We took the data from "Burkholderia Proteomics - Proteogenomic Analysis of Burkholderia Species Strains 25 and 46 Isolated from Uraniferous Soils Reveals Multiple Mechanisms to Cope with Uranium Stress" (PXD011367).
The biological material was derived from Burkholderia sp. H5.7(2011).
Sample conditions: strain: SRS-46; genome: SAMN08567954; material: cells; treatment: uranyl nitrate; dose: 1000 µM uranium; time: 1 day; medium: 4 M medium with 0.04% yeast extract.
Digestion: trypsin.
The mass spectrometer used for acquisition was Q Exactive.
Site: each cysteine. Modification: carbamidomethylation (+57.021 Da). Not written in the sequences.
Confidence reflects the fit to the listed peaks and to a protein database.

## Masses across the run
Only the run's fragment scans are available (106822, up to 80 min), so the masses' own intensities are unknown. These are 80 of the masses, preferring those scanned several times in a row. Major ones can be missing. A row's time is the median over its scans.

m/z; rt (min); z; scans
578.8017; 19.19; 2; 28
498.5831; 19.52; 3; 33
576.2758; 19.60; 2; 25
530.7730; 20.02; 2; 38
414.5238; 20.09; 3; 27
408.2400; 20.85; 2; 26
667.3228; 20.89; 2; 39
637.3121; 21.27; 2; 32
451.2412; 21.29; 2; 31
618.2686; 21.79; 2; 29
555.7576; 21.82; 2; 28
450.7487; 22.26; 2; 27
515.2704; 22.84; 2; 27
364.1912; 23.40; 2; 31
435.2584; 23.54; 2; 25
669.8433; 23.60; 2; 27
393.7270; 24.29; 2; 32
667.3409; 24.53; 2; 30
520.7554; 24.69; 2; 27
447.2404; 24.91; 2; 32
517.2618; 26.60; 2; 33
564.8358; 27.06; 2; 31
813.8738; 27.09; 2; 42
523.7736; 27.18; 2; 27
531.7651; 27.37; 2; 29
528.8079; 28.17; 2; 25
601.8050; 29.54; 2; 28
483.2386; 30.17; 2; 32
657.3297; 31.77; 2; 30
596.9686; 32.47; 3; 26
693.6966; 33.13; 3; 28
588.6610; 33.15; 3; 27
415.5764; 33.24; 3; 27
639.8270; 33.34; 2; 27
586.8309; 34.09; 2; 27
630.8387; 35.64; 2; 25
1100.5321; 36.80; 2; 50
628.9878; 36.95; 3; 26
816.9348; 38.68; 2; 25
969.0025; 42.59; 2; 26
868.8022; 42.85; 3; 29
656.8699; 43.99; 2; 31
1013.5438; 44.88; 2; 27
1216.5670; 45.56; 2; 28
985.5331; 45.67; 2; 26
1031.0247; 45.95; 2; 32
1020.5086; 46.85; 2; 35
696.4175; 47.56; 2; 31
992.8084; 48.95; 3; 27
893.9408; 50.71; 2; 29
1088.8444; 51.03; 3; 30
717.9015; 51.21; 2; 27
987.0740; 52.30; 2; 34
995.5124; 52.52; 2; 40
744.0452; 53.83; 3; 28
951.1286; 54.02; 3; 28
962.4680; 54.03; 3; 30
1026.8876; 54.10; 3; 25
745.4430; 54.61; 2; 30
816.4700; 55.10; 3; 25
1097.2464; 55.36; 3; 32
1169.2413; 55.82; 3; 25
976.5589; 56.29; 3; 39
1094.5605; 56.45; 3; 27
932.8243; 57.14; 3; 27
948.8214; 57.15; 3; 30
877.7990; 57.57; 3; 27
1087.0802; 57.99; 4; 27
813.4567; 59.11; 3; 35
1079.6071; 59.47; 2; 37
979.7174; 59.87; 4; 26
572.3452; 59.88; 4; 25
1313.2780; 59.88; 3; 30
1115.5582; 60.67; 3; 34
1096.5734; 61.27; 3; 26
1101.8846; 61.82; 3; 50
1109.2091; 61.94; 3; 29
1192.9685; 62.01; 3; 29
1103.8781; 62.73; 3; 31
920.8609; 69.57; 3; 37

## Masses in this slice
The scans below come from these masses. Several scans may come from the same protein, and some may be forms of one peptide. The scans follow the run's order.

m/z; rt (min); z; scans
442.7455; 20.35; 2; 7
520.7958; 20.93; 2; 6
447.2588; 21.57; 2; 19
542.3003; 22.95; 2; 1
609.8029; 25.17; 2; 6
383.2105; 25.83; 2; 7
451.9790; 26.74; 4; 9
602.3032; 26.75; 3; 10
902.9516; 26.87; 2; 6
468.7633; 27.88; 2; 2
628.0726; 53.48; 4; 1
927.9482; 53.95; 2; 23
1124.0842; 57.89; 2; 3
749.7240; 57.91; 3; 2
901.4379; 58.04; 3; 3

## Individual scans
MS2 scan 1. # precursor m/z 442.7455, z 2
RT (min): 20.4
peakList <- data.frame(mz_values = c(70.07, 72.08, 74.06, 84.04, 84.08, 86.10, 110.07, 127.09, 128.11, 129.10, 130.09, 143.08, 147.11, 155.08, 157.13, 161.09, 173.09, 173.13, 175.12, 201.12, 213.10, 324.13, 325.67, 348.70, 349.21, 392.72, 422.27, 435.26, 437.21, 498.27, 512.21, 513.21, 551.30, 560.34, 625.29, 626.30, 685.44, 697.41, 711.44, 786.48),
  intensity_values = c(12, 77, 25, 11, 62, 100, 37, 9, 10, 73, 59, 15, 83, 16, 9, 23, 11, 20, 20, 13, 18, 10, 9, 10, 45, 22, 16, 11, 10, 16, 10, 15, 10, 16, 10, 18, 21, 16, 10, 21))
Candidates, best first:
  TSHADLIK (high)
Fragment matches: {"74.06": "a1", "84.08": "imm(K-NH3)", "86.10": "imm(L/I)", "110.07": "imm(H)", "129.10": "y1-H2O", "130.09": "y1-NH3", "147.11": "y1", "161.09": "a2", "324.13": "int(HAD)", "348.70": "y6++", "437.21": "int(HADL)", "512.21": "b5", "625.29": "b6"}

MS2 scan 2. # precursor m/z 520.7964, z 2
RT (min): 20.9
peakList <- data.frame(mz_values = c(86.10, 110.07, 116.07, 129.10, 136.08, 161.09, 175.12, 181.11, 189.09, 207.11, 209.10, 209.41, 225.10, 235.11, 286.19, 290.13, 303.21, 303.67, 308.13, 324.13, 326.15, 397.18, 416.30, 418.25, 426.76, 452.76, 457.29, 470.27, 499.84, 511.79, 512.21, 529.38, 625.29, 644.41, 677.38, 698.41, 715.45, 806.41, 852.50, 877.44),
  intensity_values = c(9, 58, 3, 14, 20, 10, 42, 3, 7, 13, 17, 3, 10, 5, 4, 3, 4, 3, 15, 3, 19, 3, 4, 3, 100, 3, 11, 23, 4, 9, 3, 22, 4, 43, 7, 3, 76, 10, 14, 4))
Compared with scan 1, this peptide measures about 156.10 Da heavier. The peaks in common include that scan's b5 and b6. Shifted by that mass, divided by the ion's charge: that scan's y1 to 303.21 (y2 here), y6++ to 426.76 (y7++ here).
Candidates, best first:
  TSHADLIKR (high)
Fragment matches: {"86.10": "imm(L/I)", "110.07": "imm(H)", "161.09": "a2", "175.12": "y1", "181.11": "int(HA-CO)", "189.09": "b2", "209.10": "int(HA)", "225.10": "int(SH)", "286.19": "y2-NH3", "303.21": "y2", "308.13": "b3-H2O", "324.13": "int(HAD)", "326.15": "b3", "397.18": "b4", "416.30": "y3", "418.25": "y7-NH3++", "426.76": "y7++", "470.27": "y8++", "511.79": "precursor-H2O++", "512.21": "b5", "529.38": "y4", "625.29": "b6", "644.41": "y5", "698.41": "y6-NH3", "715.45": "y6", "852.50": "y7"}

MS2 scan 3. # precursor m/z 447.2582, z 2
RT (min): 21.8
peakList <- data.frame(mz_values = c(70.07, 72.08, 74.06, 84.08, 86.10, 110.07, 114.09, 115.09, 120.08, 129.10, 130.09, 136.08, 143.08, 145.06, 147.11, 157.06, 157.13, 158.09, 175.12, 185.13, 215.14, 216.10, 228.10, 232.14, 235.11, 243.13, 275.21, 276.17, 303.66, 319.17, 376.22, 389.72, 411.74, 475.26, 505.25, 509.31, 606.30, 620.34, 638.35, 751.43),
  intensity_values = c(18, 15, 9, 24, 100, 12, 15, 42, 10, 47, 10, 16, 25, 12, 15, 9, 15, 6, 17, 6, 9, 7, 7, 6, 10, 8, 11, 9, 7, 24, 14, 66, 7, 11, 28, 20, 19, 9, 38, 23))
Candidates, best first:
  AAIESFKK (high)
Fragment matches: {"84.08": "imm(K-NH3)", "86.10": "imm(L/I)", "115.09": "a2", "120.08": "imm(F)", "129.10": "y1-H2O", "130.09": "y1-NH3", "143.08": "b2", "147.11": "y1", "157.13": "int(AI-CO)", "185.13": "int(AI)", "215.14": "int(IE-CO)", "235.11": "int(SF)", "243.13": "int(IE)", "275.21": "y2", "276.17": "int(FK)", "376.22": "y6++", "411.74": "y7++", "509.31": "y4", "620.34": "y5-H2O", "638.35": "y5", "751.43": "y6"}

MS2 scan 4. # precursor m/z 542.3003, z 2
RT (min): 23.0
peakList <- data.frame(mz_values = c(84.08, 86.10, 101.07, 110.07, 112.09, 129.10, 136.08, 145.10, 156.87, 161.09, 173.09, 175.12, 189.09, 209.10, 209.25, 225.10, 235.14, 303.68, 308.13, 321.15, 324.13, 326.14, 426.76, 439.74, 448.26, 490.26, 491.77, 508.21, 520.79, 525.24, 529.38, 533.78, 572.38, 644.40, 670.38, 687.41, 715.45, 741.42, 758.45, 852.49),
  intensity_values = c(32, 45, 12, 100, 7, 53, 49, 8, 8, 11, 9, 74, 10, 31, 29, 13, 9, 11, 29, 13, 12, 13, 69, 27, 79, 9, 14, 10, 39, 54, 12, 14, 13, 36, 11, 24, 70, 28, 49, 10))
Compared with scan 2, this peptide measures about 43.01 Da heavier. Recurring here: that scan's b2, b3 and y1. Moved by the same mass, divided by the ion's charge: scan 2's y4 to 572.38, y5 to 687.41, y6 to 758.45, y7++ to 448.26, y8++ to 491.77.
Candidates, best first:
  TSHADLIK[Carbamyl]R (fairly high)
Fragment matches: {"86.10": "imm(L/I)", "110.07": "imm(H)", "112.09": "imm(R-NH3)", "161.09": "a2", "175.12": "y1", "189.09": "b2", "209.10": "int(HA)", "225.10": "int(SH)", "308.13": "b3-H2O", "324.13": "int(HAD)", "326.14": "b3", "439.74": "y7-NH3++", "448.26": "y7++", "491.77": "y8++", "533.78": "precursor-NH3++", "572.38": "y4", "670.38": "y5-NH3", "687.41": "y5", "741.42": "y6-NH3", "758.45": "y6"}

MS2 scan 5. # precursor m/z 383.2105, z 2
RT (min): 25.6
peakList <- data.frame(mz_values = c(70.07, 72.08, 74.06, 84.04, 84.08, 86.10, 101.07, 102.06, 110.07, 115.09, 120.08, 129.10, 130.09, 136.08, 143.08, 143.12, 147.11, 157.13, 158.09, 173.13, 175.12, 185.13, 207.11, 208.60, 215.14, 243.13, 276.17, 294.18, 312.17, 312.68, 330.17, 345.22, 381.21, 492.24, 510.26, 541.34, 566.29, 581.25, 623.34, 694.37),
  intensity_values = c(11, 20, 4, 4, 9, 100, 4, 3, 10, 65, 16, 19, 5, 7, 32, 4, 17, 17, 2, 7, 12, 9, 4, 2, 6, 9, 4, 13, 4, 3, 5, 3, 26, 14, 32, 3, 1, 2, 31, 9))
Relative to scan 3, the neutral mass is about 128.10 Da lighter. Recurring here: scan 3's b2 and y1. Shifted by that mass: that scan's y4 to 381.21 (y3 here), y5 to 510.26 (y4 here), y6 to 623.34 (y5 here).
Candidates, best first:
  AAIESFK (high)
Fragment matches: {"84.04": "imm(E-H2O)", "84.08": "imm(K-NH3)", "86.10": "imm(L/I)", "102.06": "imm(E)", "115.09": "a2", "120.08": "imm(F)", "129.10": "y1-H2O", "130.09": "y1-NH3", "143.08": "b2", "147.11": "y1", "157.13": "int(AI-CO)", "185.13": "int(AI)", "215.14": "int(IE-CO)", "243.13": "int(IE)", "276.17": "y2-H2O", "294.18": "y2", "330.17": "int(IES)", "381.21": "y3", "492.24": "y4-H2O", "510.26": "y4", "623.34": "y5", "694.37": "y6"}

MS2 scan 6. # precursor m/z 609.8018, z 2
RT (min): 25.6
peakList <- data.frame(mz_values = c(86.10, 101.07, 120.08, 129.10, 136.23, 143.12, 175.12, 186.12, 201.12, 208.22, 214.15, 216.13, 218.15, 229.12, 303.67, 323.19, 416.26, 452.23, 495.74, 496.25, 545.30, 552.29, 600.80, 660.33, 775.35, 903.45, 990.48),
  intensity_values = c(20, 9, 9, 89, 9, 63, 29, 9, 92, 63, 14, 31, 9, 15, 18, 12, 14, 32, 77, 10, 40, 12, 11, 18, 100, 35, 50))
Candidates, best first:
  DLSKDDEGALR (high)
Fragment matches: {"86.10": "imm(L/I)", "175.12": "y1", "201.12": "a2", "216.13": "int(SK)", "229.12": "b2", "416.26": "y4", "452.23": "y8++", "495.74": "y9++", "545.30": "y5", "552.29": "y10++", "600.80": "precursor-H2O++", "660.33": "y6", "775.35": "y7", "903.45": "y8", "990.48": "y9"}

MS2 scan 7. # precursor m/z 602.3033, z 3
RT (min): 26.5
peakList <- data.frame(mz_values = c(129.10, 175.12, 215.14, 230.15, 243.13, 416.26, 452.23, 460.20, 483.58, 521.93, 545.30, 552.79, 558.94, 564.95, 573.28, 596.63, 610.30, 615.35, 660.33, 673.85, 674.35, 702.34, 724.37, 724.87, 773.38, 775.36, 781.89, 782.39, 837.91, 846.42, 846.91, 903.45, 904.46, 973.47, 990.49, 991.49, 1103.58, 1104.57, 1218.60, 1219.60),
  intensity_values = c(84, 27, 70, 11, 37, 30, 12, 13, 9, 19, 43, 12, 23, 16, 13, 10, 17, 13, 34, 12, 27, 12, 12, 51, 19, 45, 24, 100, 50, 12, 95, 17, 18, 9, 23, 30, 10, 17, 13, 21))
Compared with scan 6, this peptide measures about 586.30 Da heavier. The peaks in common include scan 6's y1, y4, y5, y6, y7, y8, y8++ and y9.
Candidates, best first:
  IEDTKDLSKDDEGALR (high)
Fragment matches: {"175.12": "y1", "215.14": "a2", "230.15": "int(TK)", "243.13": "b2", "416.26": "y4", "452.23": "y8++", "460.20": "int(DTKD)", "545.30": "y5", "573.28": "b10++", "596.63": "precursor-NH3+++", "660.33": "y6", "673.85": "y12++", "702.34": "b6", "724.37": "y13++", "773.38": "y14-NH3++", "775.36": "y7", "781.89": "y14++", "837.91": "y15-NH3++", "846.42": "y15++", "903.45": "y8", "904.46": "y8 isotope", "973.47": "y9-NH3", "990.49": "y9", "1103.58": "y10", "1218.60": "y11"}

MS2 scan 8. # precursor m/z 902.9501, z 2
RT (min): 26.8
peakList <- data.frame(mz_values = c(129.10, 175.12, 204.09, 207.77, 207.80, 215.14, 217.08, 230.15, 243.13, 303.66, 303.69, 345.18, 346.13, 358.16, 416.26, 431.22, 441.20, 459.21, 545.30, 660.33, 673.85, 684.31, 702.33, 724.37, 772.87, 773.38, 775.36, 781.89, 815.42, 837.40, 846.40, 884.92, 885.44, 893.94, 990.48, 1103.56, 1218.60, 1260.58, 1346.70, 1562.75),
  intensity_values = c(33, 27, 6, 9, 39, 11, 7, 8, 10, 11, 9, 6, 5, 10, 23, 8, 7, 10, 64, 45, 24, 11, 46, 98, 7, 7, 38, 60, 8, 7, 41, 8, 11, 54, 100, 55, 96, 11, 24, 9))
The same neutral mass as scan 7, at another charge and at about the same time. The peaks in common include that scan's y7, y9, y10, y11, y12++, y13++, y14++ and y15++.
Candidates, best first:
  IEDTKDLSKDDEGALR (high)
Fragment matches: {"175.12": "y1", "215.14": "a2", "217.08": "int(DT)", "230.15": "int(TK)", "243.13": "b2", "345.18": "int(DTK)", "346.13": "int(EDT)", "358.16": "b3", "416.26": "y4", "431.22": "a4", "441.20": "b4-H2O", "459.21": "b4", "545.30": "y5", "660.33": "y6", "673.85": "y12++", "684.31": "b6-H2O", "702.33": "b6", "724.37": "y13++", "772.87": "y14-H2O++", "773.38": "y14-NH3++", "775.36": "y7", "781.89": "y14++", "815.42": "b7", "837.40": "y15-H2O++", "846.40": "y15++", "885.44": "y8-H2O", "893.94": "precursor-H2O++", "990.48": "y9", "1103.56": "y10", "1218.60": "y11", "1260.58": "b11", "1346.70": "y12", "1562.75": "y14"}

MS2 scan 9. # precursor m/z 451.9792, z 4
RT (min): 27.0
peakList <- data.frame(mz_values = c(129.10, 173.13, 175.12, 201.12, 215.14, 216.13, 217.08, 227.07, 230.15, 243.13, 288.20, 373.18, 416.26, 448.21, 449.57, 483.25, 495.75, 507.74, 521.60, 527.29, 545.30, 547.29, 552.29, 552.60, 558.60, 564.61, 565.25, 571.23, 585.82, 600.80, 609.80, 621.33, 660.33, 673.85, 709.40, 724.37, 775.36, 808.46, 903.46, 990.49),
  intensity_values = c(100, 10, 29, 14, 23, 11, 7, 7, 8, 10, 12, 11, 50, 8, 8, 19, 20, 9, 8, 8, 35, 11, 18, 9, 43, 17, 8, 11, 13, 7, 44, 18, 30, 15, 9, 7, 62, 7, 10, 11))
Same neutral mass as scan 7, at another charge and at about the same time. The peaks in common include scan 7's y4, y5, y6, y7, y8, y9, y12++ and y13++.
Candidates, best first:
  IEDTKDLSKDDEGALR (high)
Fragment matches: {"173.13": "int(LS-CO)", "175.12": "y1", "201.12": "int(LS)", "215.14": "a2", "216.13": "int(SK)", "217.08": "int(DT)", "230.15": "int(TK)", "243.13": "b2", "288.20": "y2", "416.26": "y4", "449.57": "y12+++", "483.25": "y13+++", "495.75": "y9++", "521.60": "y14+++", "527.29": "y5-H2O", "545.30": "y5", "552.29": "y10++", "564.61": "y15+++", "600.80": "y11-H2O++", "609.80": "y11++", "660.33": "y6", "673.85": "y12++", "724.37": "y13++", "775.36": "y7", "903.46": "y8", "990.49": "y9"}

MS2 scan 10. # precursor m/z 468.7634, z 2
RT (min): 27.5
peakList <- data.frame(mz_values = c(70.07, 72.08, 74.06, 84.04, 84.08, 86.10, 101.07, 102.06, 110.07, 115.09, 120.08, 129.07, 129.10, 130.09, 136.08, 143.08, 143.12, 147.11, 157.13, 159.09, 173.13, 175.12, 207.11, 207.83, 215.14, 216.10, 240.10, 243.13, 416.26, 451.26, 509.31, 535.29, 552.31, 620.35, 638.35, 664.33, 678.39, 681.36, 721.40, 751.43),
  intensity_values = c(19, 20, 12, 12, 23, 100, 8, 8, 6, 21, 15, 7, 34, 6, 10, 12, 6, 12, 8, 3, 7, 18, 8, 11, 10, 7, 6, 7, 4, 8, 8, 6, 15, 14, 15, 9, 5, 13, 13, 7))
Relative to scan 3, this peptide measures about 43.01 Da heavier. Recurring here: scan 3's b2 and y1. Shifted by that mass: scan 3's y4 to 552.31, y5 to 681.36.
Candidates, best first:
  AAIESFK[Carbamyl]K (medium)
  [Carbamyl]-AAIESFKK (very low)
Fragment matches for the leading candidate: {"84.04": "imm(E-H2O)", "84.08": "imm(K-NH3)", "86.10": "imm(L/I)", "102.06": "imm(E)", "115.09": "a2", "120.08": "imm(F)", "129.10": "y1-H2O", "130.09": "y1-NH3", "143.08": "b2", "147.11": "y1", "535.29": "y4-NH3", "552.31": "y4", "664.33": "y5-NH3", "681.36": "y5"}

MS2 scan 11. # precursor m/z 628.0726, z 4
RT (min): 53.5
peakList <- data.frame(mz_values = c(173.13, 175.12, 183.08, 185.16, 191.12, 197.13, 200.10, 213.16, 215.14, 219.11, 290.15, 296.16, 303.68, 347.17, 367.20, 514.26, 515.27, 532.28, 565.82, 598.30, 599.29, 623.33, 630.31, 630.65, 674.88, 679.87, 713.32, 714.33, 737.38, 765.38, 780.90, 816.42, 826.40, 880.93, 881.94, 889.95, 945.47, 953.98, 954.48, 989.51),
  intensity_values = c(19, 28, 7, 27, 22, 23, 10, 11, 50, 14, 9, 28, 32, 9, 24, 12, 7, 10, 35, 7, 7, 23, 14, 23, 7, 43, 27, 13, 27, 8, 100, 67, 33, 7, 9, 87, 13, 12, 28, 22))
Candidates, best first:
  ELAAFAQFASDLDEATRKQLER (fairly high)
Fragment matches: {"175.12": "y1", "191.12": "int(AF-CO)", "200.10": "int(AQ)", "215.14": "a2", "219.11": "int(AF)", "290.15": "int(AAF)", "296.16": "b3-H2O", "347.17": "int(FAQ)", "367.20": "b4-H2O", "514.26": "b5-H2O", "532.28": "b5", "565.82": "y9++", "623.33": "y10++", "679.87": "y11++", "714.33": "b7-NH3", "737.38": "y12++", "780.90": "y13++", "816.42": "y14++", "880.93": "y15-H2O++", "889.95": "y15++", "945.47": "y16-NH3++", "953.98": "y16++", "989.51": "y17++"}

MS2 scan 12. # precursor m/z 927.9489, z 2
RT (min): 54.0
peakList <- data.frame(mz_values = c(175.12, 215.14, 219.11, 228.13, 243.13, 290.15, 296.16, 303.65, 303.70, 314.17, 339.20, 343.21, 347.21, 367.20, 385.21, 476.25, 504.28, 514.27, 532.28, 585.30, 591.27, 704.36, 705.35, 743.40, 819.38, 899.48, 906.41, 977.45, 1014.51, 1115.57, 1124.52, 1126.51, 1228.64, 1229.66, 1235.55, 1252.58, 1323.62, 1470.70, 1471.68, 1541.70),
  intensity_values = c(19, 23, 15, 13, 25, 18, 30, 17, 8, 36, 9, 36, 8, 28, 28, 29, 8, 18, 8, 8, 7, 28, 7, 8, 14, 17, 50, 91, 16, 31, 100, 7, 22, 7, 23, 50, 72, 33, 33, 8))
Candidates, best first:
  ELAAFAQFASDLDEATR (high)
Fragment matches: {"175.12": "y1", "215.14": "a2", "219.11": "int(AF)", "243.13": "b2", "290.15": "int(AAF)", "296.16": "b3-H2O", "314.17": "b3", "347.21": "y3", "367.20": "b4-H2O", "385.21": "b4", "476.25": "y4", "504.28": "a5", "514.27": "b5-H2O", "532.28": "b5", "585.30": "b6-H2O", "591.27": "y5", "704.36": "y6", "819.38": "y7", "906.41": "y8", "977.45": "y9", "1124.52": "y10", "1235.55": "y11-NH3", "1252.58": "y11", "1323.62": "y12", "1470.70": "y13", "1541.70": "y14"}

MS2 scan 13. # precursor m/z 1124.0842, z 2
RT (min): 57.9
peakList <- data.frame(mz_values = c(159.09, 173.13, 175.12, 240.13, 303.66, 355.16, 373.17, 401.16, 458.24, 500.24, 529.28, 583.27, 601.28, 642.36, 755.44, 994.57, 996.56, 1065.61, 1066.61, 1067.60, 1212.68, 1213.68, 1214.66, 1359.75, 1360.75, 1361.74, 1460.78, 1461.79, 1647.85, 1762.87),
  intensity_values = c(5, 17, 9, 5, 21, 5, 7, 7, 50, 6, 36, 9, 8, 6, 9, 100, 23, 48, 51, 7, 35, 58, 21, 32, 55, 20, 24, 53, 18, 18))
Candidates, best first:
  TVGDLDWTFFAPAALIAPGER (high)
Fragment matches: {"159.09": "imm(W)", "173.13": "a2", "175.12": "y1", "240.13": "b3-H2O", "355.16": "b4-H2O", "373.17": "b4", "401.16": "int(GDLD)", "458.24": "y4", "529.28": "y5", "583.27": "b6-H2O", "601.28": "b6", "642.36": "y6", "755.44": "y7", "994.57": "y10", "1065.61": "y11", "1066.61": "y11 isotope", "1212.68": "y12", "1359.75": "y13", "1460.78": "y14"}

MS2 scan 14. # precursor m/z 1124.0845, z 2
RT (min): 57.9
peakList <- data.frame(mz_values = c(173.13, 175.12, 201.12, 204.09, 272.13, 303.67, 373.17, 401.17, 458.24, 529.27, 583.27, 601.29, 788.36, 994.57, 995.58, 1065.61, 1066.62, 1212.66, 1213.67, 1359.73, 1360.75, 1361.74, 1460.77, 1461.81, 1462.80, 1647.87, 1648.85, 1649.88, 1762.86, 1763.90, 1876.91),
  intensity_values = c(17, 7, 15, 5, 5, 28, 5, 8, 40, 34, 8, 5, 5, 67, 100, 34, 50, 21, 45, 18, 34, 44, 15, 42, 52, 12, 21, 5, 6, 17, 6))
Same precursor as scan 13 and at about the same time. Recurring here: scan 13's y1, y4, y5, y10, y11, y12, y13 and y14.
Candidates, best first:
  TVGDLDWTFFAPAALIAPGER (high)
Fragment matches: {"173.13": "a2", "175.12": "y1", "201.12": "b2", "272.13": "int(VGD)", "373.17": "b4", "401.17": "int(GDLD)", "458.24": "y4", "529.27": "y5", "583.27": "b6-H2O", "601.29": "b6", "994.57": "y10", "1065.61": "y11", "1212.66": "y12", "1359.73": "y13", "1460.77": "y14"}

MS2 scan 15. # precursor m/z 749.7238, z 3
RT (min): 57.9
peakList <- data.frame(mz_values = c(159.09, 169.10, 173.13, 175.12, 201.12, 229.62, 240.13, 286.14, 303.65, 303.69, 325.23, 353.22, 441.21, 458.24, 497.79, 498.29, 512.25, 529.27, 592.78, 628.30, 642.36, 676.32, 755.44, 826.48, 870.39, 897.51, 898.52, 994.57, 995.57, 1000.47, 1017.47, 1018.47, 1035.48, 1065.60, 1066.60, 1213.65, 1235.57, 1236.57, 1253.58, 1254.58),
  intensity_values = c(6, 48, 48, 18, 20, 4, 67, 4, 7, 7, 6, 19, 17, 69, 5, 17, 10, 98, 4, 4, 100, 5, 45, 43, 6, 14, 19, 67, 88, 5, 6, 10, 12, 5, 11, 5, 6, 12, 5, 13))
Same neutral mass as scan 13, at another charge and at about the same time. Recurring here: that scan's y1, y4, y5, y6, y7, y10 and y11.
Candidates, best first:
  TVGDLDWTFFAPAALIAPGER (high)
Fragment matches: {"159.09": "imm(W)", "169.10": "int(AP)", "173.13": "a2", "175.12": "y1", "201.12": "b2", "229.62": "y4++", "240.13": "b3-H2O", "286.14": "int(GDL)", "353.22": "int(PAAL)", "441.21": "y4-NH3", "458.24": "y4", "497.79": "y10++", "512.25": "y5-NH3", "529.27": "y5", "642.36": "y6", "755.44": "y7", "826.48": "y8", "870.39": "b8-H2O", "897.51": "y9", "994.57": "y10", "1017.47": "b9-H2O", "1035.48": "b9", "1065.60": "y11", "1235.57": "b11-H2O", "1253.58": "b11"}

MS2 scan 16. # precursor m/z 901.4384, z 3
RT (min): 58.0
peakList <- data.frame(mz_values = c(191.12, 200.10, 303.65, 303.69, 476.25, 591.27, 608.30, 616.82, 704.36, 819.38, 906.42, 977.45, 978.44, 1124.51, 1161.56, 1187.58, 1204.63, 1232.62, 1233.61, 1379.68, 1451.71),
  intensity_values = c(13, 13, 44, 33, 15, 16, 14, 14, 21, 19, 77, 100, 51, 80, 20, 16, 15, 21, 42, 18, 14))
Compared with scan 12, the neutral mass is about 847.41 Da heavier. Shared peaks include scan 12's y4, y5, y6, y7, y8 and y10. Shifted by that mass: scan 12's b4 to 1232.62 (b11 here), b5 to 1379.68 (b12 here).
Candidates, best first:
  TDLAQYRELAAFAQFASDLDEATR (fairly high)
Fragment matches: {"200.10": "int(AQ)", "476.25": "y4", "591.27": "y5", "608.30": "b11-NH3++", "616.82": "b11++", "704.36": "y6", "819.38": "y7", "906.42": "y8", "977.45": "b8", "1124.51": "y10", "1204.63": "a11", "1232.62": "b11", "1379.68": "b12"}

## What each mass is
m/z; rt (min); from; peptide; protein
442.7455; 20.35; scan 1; TSHADLIK; atpA
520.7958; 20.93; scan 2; TSHADLIKR; atpA
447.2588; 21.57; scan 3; AAIESFKK; atpA
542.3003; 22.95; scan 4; TSHADLIK[Carbamyl]R; atpA
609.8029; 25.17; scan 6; DLSKDDEGALR; atpA
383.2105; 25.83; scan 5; AAIESFK; atpA
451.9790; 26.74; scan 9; IEDTKDLSKDDEGALR; atpA
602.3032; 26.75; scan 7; IEDTKDLSKDDEGALR; atpA
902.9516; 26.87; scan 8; IEDTKDLSKDDEGALR; atpA
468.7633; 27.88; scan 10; AAIESFK[Carbamyl]K (site uncertain); atpA
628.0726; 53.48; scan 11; ELAAFAQFASDLDEATRKQLER; atpA
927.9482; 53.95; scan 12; ELAAFAQFASDLDEATR; atpA
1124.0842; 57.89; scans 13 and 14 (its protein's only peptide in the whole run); TVGDLDWTFFAPAALIAPGER; 3-beta hydroxysteroid dehydrogenase (A0A0J5WFH4) (rests on one peptide)
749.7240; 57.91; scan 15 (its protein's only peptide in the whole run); TVGDLDWTFFAPAALIAPGER; 3-beta hydroxysteroid dehydrogenase (A0A0J5WFH4) (rests on one peptide)
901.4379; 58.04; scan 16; TDLAQYRELAAFAQFASDLDEATR; atpA

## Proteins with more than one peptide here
- Scans 1, 2, 3, 4, 5, 6, 7, 8, 9, 10, 11, 12 and 16: 9 peptides of ATP synthase subunit alpha (atpA, A0AA88ZC54, Burkholderia cepacia). These scans cover residues 395-423 and 477-509 of its 513 residues.